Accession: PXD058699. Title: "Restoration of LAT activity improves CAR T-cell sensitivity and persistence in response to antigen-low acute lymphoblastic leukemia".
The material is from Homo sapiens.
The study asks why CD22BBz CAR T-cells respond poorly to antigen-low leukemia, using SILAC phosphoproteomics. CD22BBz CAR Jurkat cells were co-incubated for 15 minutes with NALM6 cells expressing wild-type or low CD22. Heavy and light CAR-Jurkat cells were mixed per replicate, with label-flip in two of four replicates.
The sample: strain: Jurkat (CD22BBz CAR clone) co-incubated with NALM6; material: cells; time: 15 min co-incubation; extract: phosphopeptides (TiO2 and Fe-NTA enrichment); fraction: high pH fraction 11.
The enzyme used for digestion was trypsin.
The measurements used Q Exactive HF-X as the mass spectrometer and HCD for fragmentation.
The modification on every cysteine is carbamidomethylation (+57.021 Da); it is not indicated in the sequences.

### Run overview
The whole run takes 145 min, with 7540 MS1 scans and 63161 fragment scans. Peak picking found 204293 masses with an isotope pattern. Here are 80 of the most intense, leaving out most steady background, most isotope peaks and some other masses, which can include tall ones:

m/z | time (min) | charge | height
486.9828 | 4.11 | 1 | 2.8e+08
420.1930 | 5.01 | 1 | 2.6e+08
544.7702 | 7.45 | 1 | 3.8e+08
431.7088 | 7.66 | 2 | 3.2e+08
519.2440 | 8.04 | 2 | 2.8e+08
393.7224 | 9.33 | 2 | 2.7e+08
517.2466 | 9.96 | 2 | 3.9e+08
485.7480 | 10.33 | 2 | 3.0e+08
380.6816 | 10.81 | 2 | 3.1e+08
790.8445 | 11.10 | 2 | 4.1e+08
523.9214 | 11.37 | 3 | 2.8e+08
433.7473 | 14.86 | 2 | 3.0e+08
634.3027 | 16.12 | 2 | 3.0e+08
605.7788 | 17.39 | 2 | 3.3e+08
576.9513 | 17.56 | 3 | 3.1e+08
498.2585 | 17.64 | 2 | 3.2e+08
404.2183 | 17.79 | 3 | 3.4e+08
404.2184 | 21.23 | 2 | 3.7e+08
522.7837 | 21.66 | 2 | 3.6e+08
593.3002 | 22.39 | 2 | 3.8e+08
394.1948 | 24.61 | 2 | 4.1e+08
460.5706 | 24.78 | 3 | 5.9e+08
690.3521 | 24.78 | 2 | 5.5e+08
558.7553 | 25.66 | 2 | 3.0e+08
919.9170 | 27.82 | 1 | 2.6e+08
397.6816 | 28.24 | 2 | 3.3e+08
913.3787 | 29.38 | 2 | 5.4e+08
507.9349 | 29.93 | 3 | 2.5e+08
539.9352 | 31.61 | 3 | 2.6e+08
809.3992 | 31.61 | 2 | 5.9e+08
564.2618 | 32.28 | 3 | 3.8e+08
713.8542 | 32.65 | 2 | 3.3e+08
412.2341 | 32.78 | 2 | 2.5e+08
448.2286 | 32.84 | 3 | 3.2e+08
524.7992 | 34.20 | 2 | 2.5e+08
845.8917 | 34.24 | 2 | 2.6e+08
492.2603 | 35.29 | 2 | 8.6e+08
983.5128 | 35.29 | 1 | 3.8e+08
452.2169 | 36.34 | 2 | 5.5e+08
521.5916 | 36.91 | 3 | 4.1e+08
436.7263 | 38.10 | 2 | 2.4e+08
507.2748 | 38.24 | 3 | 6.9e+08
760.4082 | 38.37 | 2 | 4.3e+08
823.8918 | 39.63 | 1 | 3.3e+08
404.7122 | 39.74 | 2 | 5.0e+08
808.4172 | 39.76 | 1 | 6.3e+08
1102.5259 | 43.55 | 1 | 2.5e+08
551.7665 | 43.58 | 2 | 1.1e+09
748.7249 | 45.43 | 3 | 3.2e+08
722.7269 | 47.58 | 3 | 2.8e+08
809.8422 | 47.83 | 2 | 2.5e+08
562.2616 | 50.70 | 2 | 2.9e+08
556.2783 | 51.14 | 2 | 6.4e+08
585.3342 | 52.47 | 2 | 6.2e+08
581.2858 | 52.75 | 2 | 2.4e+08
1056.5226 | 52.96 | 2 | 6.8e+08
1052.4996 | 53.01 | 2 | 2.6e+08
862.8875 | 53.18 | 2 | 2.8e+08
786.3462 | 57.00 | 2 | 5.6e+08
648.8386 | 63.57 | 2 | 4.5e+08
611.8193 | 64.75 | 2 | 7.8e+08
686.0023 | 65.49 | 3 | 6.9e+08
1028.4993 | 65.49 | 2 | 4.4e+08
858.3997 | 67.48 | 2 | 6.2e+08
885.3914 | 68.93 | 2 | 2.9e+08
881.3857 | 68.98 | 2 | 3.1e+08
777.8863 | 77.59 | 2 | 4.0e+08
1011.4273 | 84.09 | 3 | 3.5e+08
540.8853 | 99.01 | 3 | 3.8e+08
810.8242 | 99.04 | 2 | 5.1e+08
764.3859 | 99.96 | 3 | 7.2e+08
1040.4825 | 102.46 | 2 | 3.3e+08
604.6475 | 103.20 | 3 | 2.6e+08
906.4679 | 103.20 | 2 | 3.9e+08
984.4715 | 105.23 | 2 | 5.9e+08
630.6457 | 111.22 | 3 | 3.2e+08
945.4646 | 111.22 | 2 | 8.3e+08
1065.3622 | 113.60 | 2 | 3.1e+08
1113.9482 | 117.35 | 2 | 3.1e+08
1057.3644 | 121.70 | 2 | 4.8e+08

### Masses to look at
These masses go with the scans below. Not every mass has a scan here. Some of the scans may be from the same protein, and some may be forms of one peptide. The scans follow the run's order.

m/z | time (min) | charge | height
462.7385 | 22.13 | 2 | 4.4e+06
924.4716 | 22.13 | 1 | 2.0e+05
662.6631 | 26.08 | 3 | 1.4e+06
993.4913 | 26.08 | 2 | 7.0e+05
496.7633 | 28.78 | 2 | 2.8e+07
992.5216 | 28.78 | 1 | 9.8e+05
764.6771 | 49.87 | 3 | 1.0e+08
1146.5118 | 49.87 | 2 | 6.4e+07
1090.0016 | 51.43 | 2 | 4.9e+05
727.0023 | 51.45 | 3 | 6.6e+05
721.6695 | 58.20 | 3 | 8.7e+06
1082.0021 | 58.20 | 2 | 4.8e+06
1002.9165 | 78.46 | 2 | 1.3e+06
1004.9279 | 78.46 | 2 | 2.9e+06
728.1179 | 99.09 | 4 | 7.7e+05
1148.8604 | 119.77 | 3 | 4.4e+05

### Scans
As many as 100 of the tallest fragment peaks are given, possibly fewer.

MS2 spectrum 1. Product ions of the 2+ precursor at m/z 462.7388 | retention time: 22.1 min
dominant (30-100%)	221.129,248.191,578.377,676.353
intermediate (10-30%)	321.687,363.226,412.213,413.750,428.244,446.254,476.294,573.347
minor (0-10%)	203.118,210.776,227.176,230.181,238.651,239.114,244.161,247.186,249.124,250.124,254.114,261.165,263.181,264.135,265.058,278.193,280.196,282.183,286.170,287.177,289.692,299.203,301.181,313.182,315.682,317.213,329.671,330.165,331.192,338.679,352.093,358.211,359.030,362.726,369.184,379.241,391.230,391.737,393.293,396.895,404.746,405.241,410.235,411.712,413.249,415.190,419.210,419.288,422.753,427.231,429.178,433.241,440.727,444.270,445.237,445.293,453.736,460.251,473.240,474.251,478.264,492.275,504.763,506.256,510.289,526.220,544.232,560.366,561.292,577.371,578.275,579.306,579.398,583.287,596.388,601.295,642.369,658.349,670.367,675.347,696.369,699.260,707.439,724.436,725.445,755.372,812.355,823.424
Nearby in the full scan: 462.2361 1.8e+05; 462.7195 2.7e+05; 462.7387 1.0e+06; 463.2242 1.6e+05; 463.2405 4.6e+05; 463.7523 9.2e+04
Fragment matches:
- a2, 221.13
- y2-H2O, 230.18
- y2, 248.19
- b2, 249.12
- int S[+79.9663]P, 265.06
- int FK[+4.0251], 280.20
- y5-H3PO4++, 289.69
- y3-H3PO4, 317.21
- y5-NH3++, 330.17
- y5++, 338.68
- y6++, 412.21
- p-H3PO4++, 413.75
- y3, 415.19
- y4-H3PO4, 446.25
- p-H2O++, 453.74
- b4-H2O, 492.28
- b4, 510.29
- y4-H2O, 526.22
- y4, 544.23
- y5-H3PO4, 578.38
- b5-H3PO4, 579.31
- y5-H2O, 658.35
- y5, 676.35
- y6-H3PO4, 725.45
- y6, 823.42
Proposed sequence: TFK[+4.0251]ES[+79.9663]PK[+4.0251], 0.99
Source protein: Proliferation marker protein Ki-67 (MKI67, P46013)

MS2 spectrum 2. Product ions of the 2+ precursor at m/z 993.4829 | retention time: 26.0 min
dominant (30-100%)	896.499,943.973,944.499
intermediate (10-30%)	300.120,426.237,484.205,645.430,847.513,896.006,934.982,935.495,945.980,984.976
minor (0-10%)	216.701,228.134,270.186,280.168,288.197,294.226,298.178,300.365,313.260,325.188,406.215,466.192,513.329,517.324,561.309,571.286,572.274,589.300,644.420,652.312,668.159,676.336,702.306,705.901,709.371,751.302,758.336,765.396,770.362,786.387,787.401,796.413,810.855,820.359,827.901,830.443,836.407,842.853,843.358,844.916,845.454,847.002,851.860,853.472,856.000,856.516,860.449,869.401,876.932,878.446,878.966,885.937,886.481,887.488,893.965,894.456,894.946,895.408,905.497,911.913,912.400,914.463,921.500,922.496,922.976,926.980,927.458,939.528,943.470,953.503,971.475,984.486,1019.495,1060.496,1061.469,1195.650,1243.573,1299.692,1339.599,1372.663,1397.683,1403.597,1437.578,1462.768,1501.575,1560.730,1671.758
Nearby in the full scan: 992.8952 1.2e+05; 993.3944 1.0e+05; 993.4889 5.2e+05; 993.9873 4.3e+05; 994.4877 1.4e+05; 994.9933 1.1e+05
Fragment matches:
- a3, 270.19
- b3-H2O, 280.17
- y2, 288.20
- b3, 298.18
- int PVQ, 325.19
- b4, 426.24
- a5, 561.31
- b5-H2O, 571.29
- b5-NH3, 572.27
- b5, 589.30
- y5, 645.43
- b6, 676.34
- b7-H2O, 786.39
- y13++, 844.92
- y14-H3PO4++, 845.45
- y14-NH3++, 885.94
- y15-H3PO4++, 893.97
- p-H3PO4++, 944.50
- p-H2O++, 984.49
- p-NH3++, 984.98
- b9, 1060.50
- b11-H3PO4, 1243.57
- y11-H3PO4, 1299.69
- y11, 1397.68
- y12-H3PO4, 1462.77
- y12, 1560.73
- y13-NH3, 1671.76
Proposed sequence: TPVQYSQQQNS[+79.9663]PQK[+4.0251]HK[+4.0251], 0.90
Source protein: Proliferation marker protein Ki-67 (MKI67, P46013)

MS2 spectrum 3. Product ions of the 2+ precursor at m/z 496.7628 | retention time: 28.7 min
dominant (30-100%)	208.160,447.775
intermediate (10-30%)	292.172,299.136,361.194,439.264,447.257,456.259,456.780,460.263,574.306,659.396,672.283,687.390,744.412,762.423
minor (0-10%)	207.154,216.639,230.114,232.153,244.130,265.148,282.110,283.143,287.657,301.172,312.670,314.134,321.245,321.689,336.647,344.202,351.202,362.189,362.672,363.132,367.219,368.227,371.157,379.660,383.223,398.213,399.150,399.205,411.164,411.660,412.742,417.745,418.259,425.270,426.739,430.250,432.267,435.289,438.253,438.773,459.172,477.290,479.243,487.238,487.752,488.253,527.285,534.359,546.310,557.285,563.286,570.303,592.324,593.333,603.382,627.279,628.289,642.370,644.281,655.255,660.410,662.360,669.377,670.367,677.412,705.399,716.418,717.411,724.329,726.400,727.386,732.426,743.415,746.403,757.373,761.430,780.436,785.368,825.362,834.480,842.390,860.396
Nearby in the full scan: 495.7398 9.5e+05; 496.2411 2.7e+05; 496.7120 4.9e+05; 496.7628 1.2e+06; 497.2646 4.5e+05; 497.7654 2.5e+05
Fragment matches:
- y2, 208.16
- b5-H3PO4++, 287.66
- b2, 292.17
- y3, 321.25
- b5++, 336.65
- b6-H3PO4++, 344.20
- b3-H3PO4, 361.19
- y4-NH3, 418.26
- y4, 435.29
- p-H3PO4++, 447.78
- b3, 459.17
- b4-H3PO4, 460.26
- p-NH3++, 488.25
- y5, 534.36
- b5-H3PO4, 574.31
- y6-H3PO4, 603.38
- b5-NH3, 655.26
- b5, 672.28
- b6-H3PO4, 687.39
- y7-H3PO4, 732.43
- b7-H3PO4, 744.41
- a6, 757.37
- b6, 785.37
- b7-NH3, 825.36
- b7, 842.39
Proposed sequence: R[+6.0201]ES[+79.9663]VNLGK[+4.0251], 0.99
Source protein: Proliferation marker protein Ki-67 (MKI67, P46013)

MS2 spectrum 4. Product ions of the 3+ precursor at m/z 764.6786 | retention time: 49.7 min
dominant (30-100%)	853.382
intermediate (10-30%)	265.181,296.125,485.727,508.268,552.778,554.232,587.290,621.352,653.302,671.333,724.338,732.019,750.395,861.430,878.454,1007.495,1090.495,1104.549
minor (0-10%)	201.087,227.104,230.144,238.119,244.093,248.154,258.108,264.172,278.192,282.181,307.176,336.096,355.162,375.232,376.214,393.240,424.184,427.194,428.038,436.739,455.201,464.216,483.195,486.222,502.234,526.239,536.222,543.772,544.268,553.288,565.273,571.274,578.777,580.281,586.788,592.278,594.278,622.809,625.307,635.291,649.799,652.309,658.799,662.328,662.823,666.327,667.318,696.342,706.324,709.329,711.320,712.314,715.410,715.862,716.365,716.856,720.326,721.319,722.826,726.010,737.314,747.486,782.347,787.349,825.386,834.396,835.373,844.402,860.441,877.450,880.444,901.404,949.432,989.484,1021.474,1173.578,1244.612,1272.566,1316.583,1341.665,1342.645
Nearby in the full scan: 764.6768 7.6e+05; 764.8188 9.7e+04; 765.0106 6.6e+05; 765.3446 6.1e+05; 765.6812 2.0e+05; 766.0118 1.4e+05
Fragment matches:
- int AE, 201.09
- int EP, 227.10
- int DQ, 244.09
- y2-NH3, 248.15
- int EQ, 258.11
- y2, 265.18
- int PAS[+79.9663], 336.10
- int PEQ, 355.16
- y3-H2O, 375.23
- y3-NH3, 376.21
- y3, 393.24
- b10++, 427.19
- a6, 455.20
- b6, 483.20
- int QELD, 486.22
- b12-H2O++, 502.23
- y4, 508.27
- a7, 526.24
- b7-H2O, 536.22
- y9-H2O++, 543.77
- y9-NH3++, 544.27
- y9++, 552.78
- b7, 554.23
- y10-H3PO4++, 587.29
- b14-H3PO4++, 594.28
- y5, 621.35
- y11-H3PO4++, 622.81
- a8, 625.31
- b8-H2O, 635.29
- b8, 653.30
- b15-H3PO4++, 658.80
- y12-H3PO4++, 671.33
- a9, 696.34
- b9-H2O, 706.32
- y12-H2O++, 711.32
- int PEQELD, 712.31
- y12++, 720.33
- b16-H3PO4++, 722.83
- b9, 724.34
- p-H3PO4+++, 732.02
- y6, 750.40
- b17-H3PO4++, 787.35
- a10, 825.39
- b10-H2O, 835.37
- b10, 853.38
- y7-H2O, 860.44
- y7-NH3, 861.43
- y7, 878.45
- b19-H3PO4++, 901.40
- y8-H2O, 989.48
- y8, 1007.50
- b12, 1021.47
- b13-H3PO4, 1090.50
- y9, 1104.55
- y10-H3PO4, 1173.58
- y11-H3PO4, 1244.61
- b15-H3PO4, 1316.58
- y12-H3PO4, 1341.67
Proposed sequence: SGGSGHAVAEPAS[+79.9663]PEQELDQNK[+4.0251], 0.99
Source protein: Proliferation marker protein Ki-67 (MKI67, P46013)

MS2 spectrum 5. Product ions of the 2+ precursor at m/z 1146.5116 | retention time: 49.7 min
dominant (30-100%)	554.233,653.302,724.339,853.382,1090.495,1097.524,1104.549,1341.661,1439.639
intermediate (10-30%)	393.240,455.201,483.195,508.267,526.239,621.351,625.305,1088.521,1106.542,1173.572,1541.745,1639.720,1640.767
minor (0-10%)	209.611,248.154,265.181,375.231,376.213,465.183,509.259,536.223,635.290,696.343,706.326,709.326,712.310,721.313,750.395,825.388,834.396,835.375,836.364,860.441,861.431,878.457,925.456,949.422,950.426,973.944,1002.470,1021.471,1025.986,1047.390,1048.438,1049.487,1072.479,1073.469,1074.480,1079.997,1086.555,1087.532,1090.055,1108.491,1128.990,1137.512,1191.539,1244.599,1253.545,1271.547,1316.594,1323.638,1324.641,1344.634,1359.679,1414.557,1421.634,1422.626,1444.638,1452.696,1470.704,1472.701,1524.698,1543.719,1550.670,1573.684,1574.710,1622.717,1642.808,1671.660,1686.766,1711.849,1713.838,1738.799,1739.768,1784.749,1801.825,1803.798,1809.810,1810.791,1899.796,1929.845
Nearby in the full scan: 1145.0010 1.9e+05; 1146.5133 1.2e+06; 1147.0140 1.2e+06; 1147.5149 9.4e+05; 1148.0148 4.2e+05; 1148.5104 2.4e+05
The same neutral mass as scan 4, at another charge and at about the same time. Shared peaks include scan 4's b12, y2, y3, y4, y5, y6, y7 and y9.
Fragment matches:
- y2-NH3, 248.15
- y2, 265.18
- y3-H2O, 375.23
- y3-NH3, 376.21
- y3, 393.24
- a6, 455.20
- b6-H2O, 465.18
- b6, 483.20
- y4, 508.27
- a7, 526.24
- b7-H2O, 536.22
- b7, 554.23
- y5, 621.35
- a8, 625.31
- b8-H2O, 635.29
- b8, 653.30
- a9, 696.34
- b9-H2O, 706.33
- b9, 724.34
- y6, 750.40
- a10, 825.39
- b10-H2O, 835.38
- b10, 853.38
- y7-H2O, 860.44
- y7-NH3, 861.43
- y7, 878.46
- b11, 950.43
- y17++, 973.94
- b12, 1021.47
- y20++, 1074.48
- y9-NH3, 1087.53
- b13-H3PO4, 1090.50
- p-H3PO4++, 1097.52
- y9, 1104.55
- p-H2O++, 1137.51
- y10-H3PO4, 1173.57
- y11-H3PO4, 1244.60
- y10-H2O, 1253.55
- y10, 1271.55
- b15-H3PO4, 1316.59
- y12-H3PO4, 1341.66
- b15, 1414.56
- y12-H2O, 1421.63
- y12-H2O isotope, 1422.63
- y12, 1439.64
- b16-H3PO4, 1444.64
- y13-H3PO4, 1470.70
- y14-H3PO4, 1541.75
- y13-H2O, 1550.67
- b17-H3PO4, 1573.68
- y14, 1639.72
- b17, 1671.66
- b18-H3PO4, 1686.77
- y16-H3PO4, 1711.85
- y15, 1738.80
- b18, 1784.75
- y16, 1809.81
- b20-H3PO4, 1929.85
Proposed sequence: SGGSGHAVAEPAS[+79.9663]PEQELDQNK[+4.0251], 0.99
Source protein: Proliferation marker protein Ki-67 (MKI67, P46013)

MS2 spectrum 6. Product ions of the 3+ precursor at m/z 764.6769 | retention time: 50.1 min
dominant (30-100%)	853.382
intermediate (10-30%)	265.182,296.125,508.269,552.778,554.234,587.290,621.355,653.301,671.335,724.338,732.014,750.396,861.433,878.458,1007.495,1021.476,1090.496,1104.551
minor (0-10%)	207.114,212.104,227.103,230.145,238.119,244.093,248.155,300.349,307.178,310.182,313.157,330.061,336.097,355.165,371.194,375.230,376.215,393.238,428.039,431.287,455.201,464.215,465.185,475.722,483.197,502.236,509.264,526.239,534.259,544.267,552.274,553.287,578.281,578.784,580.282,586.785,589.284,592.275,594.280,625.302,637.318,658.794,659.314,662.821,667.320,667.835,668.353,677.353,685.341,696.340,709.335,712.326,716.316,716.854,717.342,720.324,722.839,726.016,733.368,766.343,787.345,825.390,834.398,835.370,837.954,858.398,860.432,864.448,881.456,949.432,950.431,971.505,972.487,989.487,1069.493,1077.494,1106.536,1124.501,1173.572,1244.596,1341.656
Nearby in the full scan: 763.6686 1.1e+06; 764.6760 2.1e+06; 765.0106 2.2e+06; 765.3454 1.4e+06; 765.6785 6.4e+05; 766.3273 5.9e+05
Same neutral mass as scan 5, at another charge and at about the same time. The peaks in common include that scan's b12, y2, y3, y4, y5, y6, y7 and y9.
Fragment matches:
- int EP, 227.10
- int DQ, 244.09
- y2-NH3, 248.16
- y2, 265.18
- int PAS[+79.9663], 336.10
- int PEQ, 355.17
- int QEL, 371.19
- y3-H2O, 375.23
- y3-NH3, 376.22
- y3, 393.24
- a6, 455.20
- b6-H2O, 465.19
- b11++, 475.72
- b6, 483.20
- b12-H2O++, 502.24
- y4, 508.27
- a7, 526.24
- y9-NH3++, 544.27
- y9++, 552.78
- b7, 554.23
- y10-H3PO4++, 587.29
- b14-H3PO4++, 594.28
- y5, 621.36
- b8, 653.30
- b15-H3PO4++, 658.79
- y12-H3PO4++, 671.34
- a9, 696.34
- y12++, 720.32
- b9, 724.34
- p-H3PO4+++, 732.01
- y6-NH3, 733.37
- y6, 750.40
- b17-H3PO4++, 787.35
- a10, 825.39
- b10-H2O, 835.37
- b10, 853.38
- y7-NH3, 861.43
- y7, 878.46
- b11, 950.43
- y8-H2O, 989.49
- y8, 1007.50
- b12, 1021.48
- b13-H3PO4, 1090.50
- y9, 1104.55
- y10-H3PO4, 1173.57
- y12-H3PO4, 1341.66
Proposed sequence: SGGSGHAVAEPAS[+79.9663]PEQELDQNK[+4.0251], 0.99
Source protein: Proliferation marker protein Ki-67 (MKI67, P46013)

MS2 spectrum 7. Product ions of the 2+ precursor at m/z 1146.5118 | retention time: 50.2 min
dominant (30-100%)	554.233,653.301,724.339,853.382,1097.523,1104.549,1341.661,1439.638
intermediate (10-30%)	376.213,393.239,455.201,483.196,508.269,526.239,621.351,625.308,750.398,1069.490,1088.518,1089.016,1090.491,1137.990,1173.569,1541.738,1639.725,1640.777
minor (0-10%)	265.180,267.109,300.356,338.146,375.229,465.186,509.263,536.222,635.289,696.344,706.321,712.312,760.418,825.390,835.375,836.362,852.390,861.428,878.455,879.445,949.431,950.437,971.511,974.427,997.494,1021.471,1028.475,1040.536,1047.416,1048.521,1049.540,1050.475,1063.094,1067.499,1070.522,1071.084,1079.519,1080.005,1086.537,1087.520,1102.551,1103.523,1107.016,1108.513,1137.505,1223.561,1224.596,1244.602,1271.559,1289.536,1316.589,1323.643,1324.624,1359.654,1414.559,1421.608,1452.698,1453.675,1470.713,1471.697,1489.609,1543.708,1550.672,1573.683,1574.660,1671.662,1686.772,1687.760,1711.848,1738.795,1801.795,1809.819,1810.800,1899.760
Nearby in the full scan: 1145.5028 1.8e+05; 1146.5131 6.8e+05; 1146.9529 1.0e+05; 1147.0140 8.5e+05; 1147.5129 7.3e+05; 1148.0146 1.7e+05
The same neutral mass as scan 6, at another charge and at about the same time. The peaks in common include scan 6's b12, y2, y3, y4, y5, y6, y7 and y9.
Fragment matches:
- y2, 265.18
- y3-H2O, 375.23
- y3-NH3, 376.21
- y3, 393.24
- a6, 455.20
- b6-H2O, 465.19
- b6, 483.20
- y4, 508.27
- a7, 526.24
- b7-H2O, 536.22
- b7, 554.23
- y5, 621.35
- a8, 625.31
- b8-H2O, 635.29
- b8, 653.30
- a9, 696.34
- b9-H2O, 706.32
- int PEQELD, 712.31
- b9, 724.34
- y6, 750.40
- a10, 825.39
- b10-H2O, 835.38
- b10, 853.38
- y7-NH3, 861.43
- y7, 878.46
- b11, 950.44
- b12, 1021.47
- y9-H2O, 1086.54
- y9-NH3, 1087.52
- b13-H3PO4, 1090.49
- p-H3PO4++, 1097.52
- y9, 1104.55
- p-H2O++, 1137.51
- p-NH3++, 1137.99
- y10-H3PO4, 1173.57
- y11-H3PO4, 1244.60
- y10, 1271.56
- b15-H3PO4, 1316.59
- y12-H3PO4, 1341.66
- b15, 1414.56
- y12-H2O, 1421.61
- y12, 1439.64
- y13-H3PO4, 1470.71
- y14-H3PO4, 1541.74
- y13-H2O, 1550.67
- b17-H3PO4, 1573.68
- y14, 1639.73
- b17, 1671.66
- b18-H3PO4, 1686.77
- y16-H3PO4, 1711.85
- y15, 1738.80
- b19-H3PO4, 1801.80
- y16, 1809.82
- b19, 1899.76
Proposed sequence: SGGSGHAVAEPAS[+79.9663]PEQELDQNK[+4.0251], 0.99
Source protein: Proliferation marker protein Ki-67 (MKI67, P46013)

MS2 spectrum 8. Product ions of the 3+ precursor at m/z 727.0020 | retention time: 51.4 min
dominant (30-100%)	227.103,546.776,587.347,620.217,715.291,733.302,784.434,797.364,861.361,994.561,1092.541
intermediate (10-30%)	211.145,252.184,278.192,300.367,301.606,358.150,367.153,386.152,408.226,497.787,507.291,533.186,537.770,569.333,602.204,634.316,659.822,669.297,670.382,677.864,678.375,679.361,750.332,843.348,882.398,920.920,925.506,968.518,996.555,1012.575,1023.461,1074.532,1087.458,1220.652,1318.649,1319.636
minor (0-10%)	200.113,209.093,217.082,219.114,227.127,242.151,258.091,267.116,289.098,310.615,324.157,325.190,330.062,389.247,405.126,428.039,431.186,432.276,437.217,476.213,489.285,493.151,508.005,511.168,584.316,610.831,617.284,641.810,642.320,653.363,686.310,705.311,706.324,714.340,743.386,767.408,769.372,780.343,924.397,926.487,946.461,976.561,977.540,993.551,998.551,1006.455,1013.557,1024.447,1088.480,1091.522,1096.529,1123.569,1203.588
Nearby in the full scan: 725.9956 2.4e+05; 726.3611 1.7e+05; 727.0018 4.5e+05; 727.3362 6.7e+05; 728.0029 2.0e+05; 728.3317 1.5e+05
Fragment matches:
- int PE-H2O, 209.09
- int PI, 211.15
- int PE, 227.10
- int LQ, 242.15
- y2, 252.18
- int PC, 258.09
- int CQ, 289.10
- int PEP, 324.16
- int PIN, 325.19
- int PCQ, 386.15
- y3, 389.25
- b3, 405.13
- int PTHT, 437.22
- y9-H3PO4++, 497.79
- b4, 533.19
- y9-H2O++, 537.77
- y9++, 546.78
- y5-H2O, 569.33
- y5, 587.35
- b5-H2O, 602.20
- y11-H3PO4++, 610.83
- b5, 620.22
- y11++, 659.82
- y6-H3PO4, 670.38
- a6, 705.31
- b6-H2O, 715.29
- b6, 733.30
- y7-H3PO4, 784.43
- b7-CH4SO, 797.36
- b7-H2O, 843.35
- b7, 861.36
- y7, 882.40
- y9-H3PO4, 994.56
- b9-CH4SO, 1023.46
- y9-H2O, 1074.53
- b9, 1087.46
- y9, 1092.54
- y11-H3PO4, 1220.65
- y11, 1318.65
Proposed sequence: M[+15.9949]PCQSLQPEPINT[+79.9663]PTHTK[+4.0251], 0.95
Source protein: Proliferation marker protein Ki-67 (MKI67, P46013)

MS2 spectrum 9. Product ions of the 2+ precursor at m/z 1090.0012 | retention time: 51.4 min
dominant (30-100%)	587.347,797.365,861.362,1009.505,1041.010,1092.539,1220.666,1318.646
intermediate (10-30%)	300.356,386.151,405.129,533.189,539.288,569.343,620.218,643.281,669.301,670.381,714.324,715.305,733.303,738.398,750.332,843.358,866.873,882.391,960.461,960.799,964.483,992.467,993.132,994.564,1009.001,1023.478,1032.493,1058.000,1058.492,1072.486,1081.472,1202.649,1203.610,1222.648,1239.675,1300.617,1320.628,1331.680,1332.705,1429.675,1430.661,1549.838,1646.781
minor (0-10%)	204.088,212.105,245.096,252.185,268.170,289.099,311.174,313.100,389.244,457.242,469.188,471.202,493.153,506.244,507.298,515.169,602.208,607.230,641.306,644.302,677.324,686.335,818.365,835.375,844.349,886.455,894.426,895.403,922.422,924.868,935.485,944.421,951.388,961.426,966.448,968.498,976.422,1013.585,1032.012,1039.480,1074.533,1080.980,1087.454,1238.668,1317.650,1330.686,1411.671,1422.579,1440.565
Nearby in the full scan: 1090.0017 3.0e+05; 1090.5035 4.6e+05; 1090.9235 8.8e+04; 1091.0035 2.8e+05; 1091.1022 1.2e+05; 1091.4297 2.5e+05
Same neutral mass as scan 8, in a different charge state and at about the same time. Shared peaks include that scan's b7, b9, y2, y3, y5, y7, y9 and y11.
Fragment matches:
- b2, 245.10
- y2, 252.19
- int CQ, 289.10
- int PCQ, 386.15
- y3, 389.24
- b3, 405.13
- int QSLQ, 457.24
- b4-CH4SO, 469.19
- b4-H2O, 515.17
- b4, 533.19
- y5-H2O, 569.34
- y5, 587.35
- b5-H2O, 602.21
- b5, 620.22
- b6-CH4SO, 669.30
- y6-H3PO4, 670.38
- int PCQSLQ, 714.32
- b6, 733.30
- b7-CH4SO, 797.37
- b7-H2O, 843.36
- b7-NH3, 844.35
- b7, 861.36
- y7, 882.39
- y9-H3PO4, 994.56
- p-H3PO4++, 1041.01
- p-CH4SO++, 1058.00
- y9-H2O, 1074.53
- p-H2O++, 1080.98
- p-NH3++, 1081.47
- b9, 1087.45
- y9, 1092.54
- y11-H3PO4, 1220.67
- y11-H2O, 1300.62
- y11, 1318.65
- y12-NH3, 1429.68
- y14, 1646.78
Proposed sequence: M[+15.9949]PCQSLQPEPINT[+79.9663]PTHTK[+4.0251], 0.99
Source protein: Proliferation marker protein Ki-67 (MKI67, P46013)

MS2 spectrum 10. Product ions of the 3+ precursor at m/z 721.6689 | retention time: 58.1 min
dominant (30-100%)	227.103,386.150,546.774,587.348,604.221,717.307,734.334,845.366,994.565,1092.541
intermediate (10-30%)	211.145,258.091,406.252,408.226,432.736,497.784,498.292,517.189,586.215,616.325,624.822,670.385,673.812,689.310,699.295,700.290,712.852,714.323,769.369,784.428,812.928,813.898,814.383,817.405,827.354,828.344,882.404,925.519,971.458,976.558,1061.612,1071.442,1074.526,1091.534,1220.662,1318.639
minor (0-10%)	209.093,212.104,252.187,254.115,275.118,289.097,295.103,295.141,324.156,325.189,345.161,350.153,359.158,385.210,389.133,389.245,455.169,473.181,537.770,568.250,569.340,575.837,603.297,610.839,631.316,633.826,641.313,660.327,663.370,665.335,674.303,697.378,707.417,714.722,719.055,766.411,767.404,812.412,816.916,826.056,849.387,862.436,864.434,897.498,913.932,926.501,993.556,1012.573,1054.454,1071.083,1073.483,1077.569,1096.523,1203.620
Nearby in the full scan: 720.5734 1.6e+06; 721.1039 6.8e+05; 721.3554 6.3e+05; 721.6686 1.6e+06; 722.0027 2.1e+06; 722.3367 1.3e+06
Compared with scan 8, the neutral mass is about 16.00 Da lighter. The peaks in common include scan 8's y2, y3, y5, y7, y9, y9++ and y11. Shifted by that mass: that scan's b3 to 389.13, b4 to 517.19, b5 to 604.22, b6 to 717.31, b7 to 845.37.
Fragment matches:
- int PE-H2O, 209.09
- int PI, 211.15
- int PE, 227.10
- y2, 252.19
- int PC, 258.09
- int CQ, 289.10
- int PEP, 324.16
- int PIN, 325.19
- int PCQ, 386.15
- b3, 389.13
- y3, 389.25
- int PCQS, 473.18
- y9-H3PO4++, 497.78
- b4, 517.19
- y9-H2O++, 537.77
- y9++, 546.77
- y5-H2O, 569.34
- b5-H2O, 586.22
- y5, 587.35
- b5, 604.22
- y11-H3PO4++, 610.84
- y6-H3PO4, 670.39
- a6, 689.31
- b6-H2O, 699.30
- int PCQSLQ, 714.32
- b6, 717.31
- y7-H3PO4, 784.43
- b7-H2O, 827.35
- b7-NH3, 828.34
- b7, 845.37
- y7, 882.40
- y9-H3PO4, 994.57
- y9-H2O, 1074.53
- y9, 1092.54
- y11-H3PO4, 1220.66
- y11, 1318.64
Proposed sequence: MPCQSLQPEPINT[+79.9663]PTHTK[+4.0251], 0.95
Source protein: Proliferation marker protein Ki-67 (MKI67, P46013)

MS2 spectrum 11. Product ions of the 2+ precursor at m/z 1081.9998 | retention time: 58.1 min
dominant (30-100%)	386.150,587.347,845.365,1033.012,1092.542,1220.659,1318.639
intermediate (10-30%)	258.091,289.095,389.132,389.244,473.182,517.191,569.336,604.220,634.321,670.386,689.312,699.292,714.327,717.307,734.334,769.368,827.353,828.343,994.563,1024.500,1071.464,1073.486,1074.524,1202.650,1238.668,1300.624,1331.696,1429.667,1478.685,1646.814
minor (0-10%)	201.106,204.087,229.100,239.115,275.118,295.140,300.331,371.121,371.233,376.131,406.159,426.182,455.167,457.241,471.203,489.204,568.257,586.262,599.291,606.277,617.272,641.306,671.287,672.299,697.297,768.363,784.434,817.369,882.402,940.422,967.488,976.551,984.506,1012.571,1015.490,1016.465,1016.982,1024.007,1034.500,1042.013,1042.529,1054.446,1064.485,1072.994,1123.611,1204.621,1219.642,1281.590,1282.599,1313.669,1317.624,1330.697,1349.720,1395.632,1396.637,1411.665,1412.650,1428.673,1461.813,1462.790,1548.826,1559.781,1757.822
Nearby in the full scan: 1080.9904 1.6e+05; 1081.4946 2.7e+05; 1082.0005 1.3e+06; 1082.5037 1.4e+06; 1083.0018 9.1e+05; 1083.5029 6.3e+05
The same neutral mass as scan 10, in a different charge state and at about the same time. Shared peaks include that scan's b5, b6, b7, y3, y5, y7, y9 and y11.
Fragment matches:
- a2, 201.11
- b2, 229.10
- int TH, 239.12
- int PC, 258.09
- int CQ, 289.10
- b3-H2O, 371.12
- y3-H2O, 371.23
- int CQS, 376.13
- int PCQ, 386.15
- b3, 389.13
- y3, 389.24
- int QSLQ, 457.24
- int PCQS, 473.18
- b4, 517.19
- y5-H2O, 569.34
- y5, 587.35
- b5, 604.22
- y6-H3PO4, 670.39
- a6, 689.31
- b6-H2O, 699.29
- int PCQSLQ, 714.33
- b6, 717.31
- y6, 768.36
- y7-H3PO4, 784.43
- a7, 817.37
- b7-H2O, 827.35
- b7-NH3, 828.34
- b7, 845.37
- y7, 882.40
- y17-H3PO4++, 967.49
- y9-H3PO4, 994.56
- p-H3PO4++, 1033.01
- b9-NH3, 1054.45
- b9, 1071.46
- p-H2O++, 1072.99
- p-NH3++, 1073.49
- y9-H2O, 1074.52
- y9, 1092.54
- y10-H3PO4, 1123.61
- y11-H3PO4, 1220.66
- b11, 1281.59
- y11-H2O, 1300.62
- y11, 1318.64
- b12, 1395.63
- b12 isotope, 1396.64
- y12-H2O, 1428.67
- y12-NH3, 1429.67
- y13-H3PO4, 1461.81
- b13-H3PO4, 1478.69
- y14-H3PO4, 1548.83
- y13, 1559.78
- y14, 1646.81
- y15-NH3, 1757.82
Proposed sequence: MPCQSLQPEPINT[+79.9663]PTHTK[+4.0251], 0.98
Source protein: Proliferation marker protein Ki-67 (MKI67, P46013)

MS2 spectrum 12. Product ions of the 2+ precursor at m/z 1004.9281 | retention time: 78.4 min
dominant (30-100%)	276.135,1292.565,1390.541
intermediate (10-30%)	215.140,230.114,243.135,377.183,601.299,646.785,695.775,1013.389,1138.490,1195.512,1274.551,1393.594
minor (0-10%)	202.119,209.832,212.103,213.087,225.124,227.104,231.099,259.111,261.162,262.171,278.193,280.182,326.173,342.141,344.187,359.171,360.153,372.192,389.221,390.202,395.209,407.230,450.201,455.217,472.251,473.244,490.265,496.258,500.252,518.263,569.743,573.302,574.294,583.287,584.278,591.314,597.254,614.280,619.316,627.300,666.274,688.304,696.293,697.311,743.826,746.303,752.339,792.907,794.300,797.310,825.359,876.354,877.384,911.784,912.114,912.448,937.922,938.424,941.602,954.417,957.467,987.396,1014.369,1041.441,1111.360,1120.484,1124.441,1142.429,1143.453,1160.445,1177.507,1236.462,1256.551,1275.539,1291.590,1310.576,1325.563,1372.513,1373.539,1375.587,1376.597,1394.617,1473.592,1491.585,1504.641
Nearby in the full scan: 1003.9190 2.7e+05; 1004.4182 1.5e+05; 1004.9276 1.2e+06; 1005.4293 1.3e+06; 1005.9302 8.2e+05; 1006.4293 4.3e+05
Fragment matches:
- int QT-CO, 202.12
- int QT-H2O, 212.10
- a2, 215.14
- b2-H2O, 225.12
- int QT, 230.11
- b2, 243.14
- int LF, 261.16
- y2-H2O, 262.17
- int FQ, 276.14
- y2, 280.18
- int FQT-H2O, 359.17
- b3-H2O, 372.19
- int FQT, 377.18
- int LFQ, 389.22
- b3, 390.20
- y3, 395.21
- a4, 490.27
- y4, 496.26
- b4-H2O, 500.25
- b4, 518.26
- y10-H3PO4++, 569.74
- a5, 591.31
- int PGPSEE, 597.25
- b5-H2O, 601.30
- b5, 619.32
- y5, 627.30
- y12-H3PO4++, 646.79
- y12++, 695.78
- y13-H3PO4++, 697.31
- y13++, 746.30
- y6, 794.30
- y7-H3PO4, 825.36
- y8-H3PO4, 954.42
- b9, 957.47
- y9-H3PO4, 1041.44
- y10-H3PO4, 1138.49
- y11-H3PO4, 1195.51
- y10, 1236.46
- y12-H3PO4, 1292.57
- y12-H2O, 1372.51
- y12, 1390.54
- y13-H3PO4, 1393.59
- y13-H2O, 1473.59
- y13, 1491.59
Proposed sequence: ELFQTPGPSEES[+79.9663]MTDEK[+4.0251], 0.98
Source protein: Proliferation marker protein Ki-67 (MKI67, P46013)

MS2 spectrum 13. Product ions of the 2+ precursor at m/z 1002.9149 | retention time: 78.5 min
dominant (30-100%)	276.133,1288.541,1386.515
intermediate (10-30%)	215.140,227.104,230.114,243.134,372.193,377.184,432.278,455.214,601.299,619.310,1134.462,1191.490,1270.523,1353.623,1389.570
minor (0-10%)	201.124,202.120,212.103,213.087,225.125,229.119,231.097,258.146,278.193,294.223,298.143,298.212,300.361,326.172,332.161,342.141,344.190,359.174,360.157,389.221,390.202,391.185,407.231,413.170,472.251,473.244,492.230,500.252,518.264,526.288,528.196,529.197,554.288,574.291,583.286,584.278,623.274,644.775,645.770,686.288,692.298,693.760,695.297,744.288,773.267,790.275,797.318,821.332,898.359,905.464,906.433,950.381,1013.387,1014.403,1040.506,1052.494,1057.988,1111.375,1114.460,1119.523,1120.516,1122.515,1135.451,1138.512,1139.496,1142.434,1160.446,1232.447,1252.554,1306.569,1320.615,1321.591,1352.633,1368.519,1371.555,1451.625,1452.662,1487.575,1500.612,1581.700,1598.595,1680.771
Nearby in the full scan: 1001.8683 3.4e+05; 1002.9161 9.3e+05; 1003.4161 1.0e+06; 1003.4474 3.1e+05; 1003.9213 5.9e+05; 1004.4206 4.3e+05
Compared with scan 12, this peptide measures about 4.03 Da lighter. The peaks in common include scan 12's b2, b3, b4 and b5. Shifted by that mass: scan 12's y3 to 391.19, y4 to 492.23, y5 to 623.27, y6 to 790.28, y10 to 1232.45.
Fragment matches:
- int QT-CO, 202.12
- int QT-H2O, 212.10
- a2, 215.14
- b2-H2O, 225.13
- int QT, 230.11
- b2, 243.13
- y2-H2O, 258.15
- int FQT-H2O, 359.17
- b3-H2O, 372.19
- int FQT, 377.18
- int LFQ, 389.22
- b3, 390.20
- y3, 391.19
- y4, 492.23
- b4-H2O, 500.25
- b4, 518.26
- b5-H2O, 601.30
- b5, 619.31
- y5, 623.27
- y12-H3PO4++, 644.78
- y6-H3PO4, 692.30
- y12++, 693.76
- y13-H3PO4++, 695.30
- y13++, 744.29
- y6, 790.28
- y7-H3PO4, 821.33
- y8-H3PO4, 950.38
- y10-H3PO4, 1134.46
- y11-H3PO4, 1191.49
- y10, 1232.45
- y12-H3PO4, 1288.54
- y12-H2O, 1368.52
- y12, 1386.52
- y13-H3PO4, 1389.57
- y13, 1487.58
- y14-NH3, 1598.60
Proposed sequence: ELFQTPGPSEES[+79.9663]MTDEK, 0.99
Source protein: Proliferation marker protein Ki-67 (MKI67, P46013)

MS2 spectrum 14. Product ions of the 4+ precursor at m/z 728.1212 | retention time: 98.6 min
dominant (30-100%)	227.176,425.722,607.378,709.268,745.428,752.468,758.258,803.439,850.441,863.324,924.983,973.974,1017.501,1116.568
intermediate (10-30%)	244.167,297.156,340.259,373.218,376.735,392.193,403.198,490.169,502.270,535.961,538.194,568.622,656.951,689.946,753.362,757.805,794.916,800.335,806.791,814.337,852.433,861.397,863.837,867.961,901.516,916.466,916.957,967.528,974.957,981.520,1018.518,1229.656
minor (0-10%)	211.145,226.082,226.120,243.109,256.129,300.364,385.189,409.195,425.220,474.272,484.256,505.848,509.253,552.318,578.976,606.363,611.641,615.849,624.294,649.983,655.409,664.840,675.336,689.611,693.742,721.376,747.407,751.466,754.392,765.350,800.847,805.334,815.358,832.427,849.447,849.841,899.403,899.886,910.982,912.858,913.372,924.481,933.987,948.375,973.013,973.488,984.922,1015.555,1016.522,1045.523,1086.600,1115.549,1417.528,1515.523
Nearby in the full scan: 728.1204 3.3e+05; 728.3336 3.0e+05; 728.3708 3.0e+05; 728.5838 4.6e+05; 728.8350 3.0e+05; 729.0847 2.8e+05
Fragment matches:
- y7-H3PO4++, 376.74
- y7++, 425.72
- int PPNT[+79.9663], 490.17
- b14+++, 568.62
- b15+++, 611.64
- b11-H3PO4++, 615.85
- y6-H3PO4, 655.41
- b11++, 664.84
- b12++, 721.38
- y7-H3PO4, 752.47
- b13++, 794.92
- b14-H3PO4++, 803.44
- y7-H2O, 832.43
- y7, 850.44
- b14++, 852.43
- b15-H3PO4++, 867.96
- b15++, 916.96
- b16-H3PO4++, 924.98
- b16++, 973.97
- b17-H3PO4++, 981.52
Proposed sequence: R[+6.0201]VS[+79.9663]FGGHLR[+6.0201]PELFDENLPPNT[+79.9663]PLK[+4.0251], 0.90
Source protein: Proliferation marker protein Ki-67 (MKI67, P46013)

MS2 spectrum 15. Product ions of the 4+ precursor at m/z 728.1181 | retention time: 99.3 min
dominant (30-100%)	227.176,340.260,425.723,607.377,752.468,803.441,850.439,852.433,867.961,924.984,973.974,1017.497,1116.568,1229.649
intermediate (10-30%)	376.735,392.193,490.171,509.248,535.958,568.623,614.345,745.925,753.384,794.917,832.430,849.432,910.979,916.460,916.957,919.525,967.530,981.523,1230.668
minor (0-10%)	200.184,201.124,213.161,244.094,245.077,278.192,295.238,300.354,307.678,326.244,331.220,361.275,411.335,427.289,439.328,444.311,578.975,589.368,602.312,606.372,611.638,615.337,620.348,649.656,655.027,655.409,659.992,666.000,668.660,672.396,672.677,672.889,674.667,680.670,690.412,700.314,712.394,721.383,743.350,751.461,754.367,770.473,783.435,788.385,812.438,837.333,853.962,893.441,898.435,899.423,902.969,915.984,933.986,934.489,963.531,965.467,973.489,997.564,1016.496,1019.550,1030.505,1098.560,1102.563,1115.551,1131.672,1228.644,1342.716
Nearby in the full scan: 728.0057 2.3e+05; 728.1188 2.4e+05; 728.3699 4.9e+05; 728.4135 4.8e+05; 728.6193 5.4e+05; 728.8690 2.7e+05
Same precursor as scan 14. Recurring here: scan 14's b13++, b14++, b14+++, b15++, b15+++, b16++, y7 and y7++.
Fragment matches:
- int EN, 244.09
- int DE, 245.08
- b3-H3PO4, 331.22
- y3, 361.28
- y7-H3PO4++, 376.74
- y7++, 425.72
- y4-H3PO4, 444.31
- int PPNT[+79.9663], 490.17
- b14+++, 568.62
- b15+++, 611.64
- b16+++, 649.66
- y6-H3PO4, 655.41
- b12-H3PO4++, 672.40
- int PPNT[+79.9663]PL, 700.31
- b12++, 721.38
- b13-H3PO4++, 745.93
- y7-H3PO4, 752.47
- y6, 753.38
- b13++, 794.92
- b14-H3PO4++, 803.44
- y7-H2O, 832.43
- y7, 850.44
- b14++, 852.43
- b15-H3PO4++, 867.96
- y23+++, 916.46
- b15++, 916.96
- b16-H3PO4++, 924.98
- y8, 963.53
- b16-NH3++, 965.47
- b16++, 973.97
- b17-H3PO4++, 981.52
- b17++, 1030.51
- b9, 1102.56
- b11-H3PO4, 1230.67
Proposed sequence: R[+6.0201]VS[+79.9663]FGGHLR[+6.0201]PELFDENLPPNT[+79.9663]PLK[+4.0251], 0.99
Source protein: Proliferation marker protein Ki-67 (MKI67, P46013)

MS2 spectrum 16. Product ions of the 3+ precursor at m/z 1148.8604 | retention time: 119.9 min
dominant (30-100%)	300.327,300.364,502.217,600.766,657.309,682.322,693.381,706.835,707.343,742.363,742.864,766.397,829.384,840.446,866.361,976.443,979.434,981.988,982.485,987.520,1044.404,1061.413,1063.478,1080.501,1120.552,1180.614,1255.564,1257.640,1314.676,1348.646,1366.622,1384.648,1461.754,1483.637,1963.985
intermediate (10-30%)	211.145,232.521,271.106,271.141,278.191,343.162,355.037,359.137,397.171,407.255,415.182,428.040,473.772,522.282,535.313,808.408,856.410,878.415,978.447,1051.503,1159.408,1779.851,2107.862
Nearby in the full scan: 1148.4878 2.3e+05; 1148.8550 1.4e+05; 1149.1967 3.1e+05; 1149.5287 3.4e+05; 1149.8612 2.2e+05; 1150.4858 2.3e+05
Fragment matches:
- int GNV, 271.14
- y4, 407.26
- int PTSE, 415.18
- int PTSES, 502.22
- y5, 535.31
- y7, 693.38
- y8, 840.45
- y19++, 981.99
- y19++ isotope, 982.49
- y9, 987.52
- b10-H3PO4, 1061.41
- b10, 1159.41
- y12, 1257.64
- y13, 1314.68
- b13-H3PO4, 1384.65
- y14, 1461.75
Proposed sequence: QFQGT[+79.9663]DSGEEPLLPTSESFGGNVFFSAQNAAK[+4.0251], 0.60; alternatively QFQGTDS[+79.9663]GEEPLLPTSESFGGNVFFSAQNAAK[+4.0251], 0.30
Positional isomers that this scan does not fully resolve.
Source protein: Proliferation marker protein Ki-67 (MKI67, P46013)

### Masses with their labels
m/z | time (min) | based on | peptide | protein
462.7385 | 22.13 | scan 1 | TFK[+4.0251]ES[+79.9663]PK[+4.0251] | MKI67
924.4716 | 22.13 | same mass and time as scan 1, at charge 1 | TFK[+4.0251]ES[+79.9663]PK[+4.0251] | MKI67
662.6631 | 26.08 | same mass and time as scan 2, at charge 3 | TPVQYSQQQNS[+79.9663]PQK[+4.0251]HK[+4.0251] | MKI67
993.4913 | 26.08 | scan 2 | TPVQYSQQQNS[+79.9663]PQK[+4.0251]HK[+4.0251] | MKI67
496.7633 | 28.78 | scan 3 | R[+6.0201]ES[+79.9663]VNLGK[+4.0251] | MKI67
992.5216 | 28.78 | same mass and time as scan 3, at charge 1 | R[+6.0201]ES[+79.9663]VNLGK[+4.0251] | MKI67
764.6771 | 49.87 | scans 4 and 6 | SGGSGHAVAEPAS[+79.9663]PEQELDQNK[+4.0251] | MKI67
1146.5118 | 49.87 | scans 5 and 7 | SGGSGHAVAEPAS[+79.9663]PEQELDQNK[+4.0251] | MKI67
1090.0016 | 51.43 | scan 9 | M[+15.9949]PCQSLQPEPINT[+79.9663]PTHTK[+4.0251] | MKI67
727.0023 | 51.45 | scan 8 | M[+15.9949]PCQSLQPEPINT[+79.9663]PTHTK[+4.0251] | MKI67
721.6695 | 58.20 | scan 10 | MPCQSLQPEPINT[+79.9663]PTHTK[+4.0251] | MKI67
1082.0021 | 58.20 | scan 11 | MPCQSLQPEPINT[+79.9663]PTHTK[+4.0251] | MKI67
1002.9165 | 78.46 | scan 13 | ELFQTPGPSEES[+79.9663]MTDEK | MKI67
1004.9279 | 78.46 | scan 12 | ELFQTPGPSEES[+79.9663]MTDEK[+4.0251] | MKI67
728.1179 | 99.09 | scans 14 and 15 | R[+6.0201]VS[+79.9663]FGGHLR[+6.0201]PELFDENLPPNT[+79.9663]PLK[+4.0251] | MKI67
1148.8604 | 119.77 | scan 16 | QFQGT[+79.9663]DSGEEPLLPTSESFGGNVFFSAQNAAK[+4.0251] (site uncertain) | MKI67

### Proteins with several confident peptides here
- Scans 1, 2, 3, 4, 5, 6, 7, 8, 9, 10, 11, 12, 13, 14, 15 and 16: 8 peptides of Proliferation marker protein Ki-67 (MKI67, P46013). These scans cover residues 296-317, 347-362, 372-379, 505-528, 787-818, 1005-1022, 1067-1073 and 1107-1123 of its 3256 residues.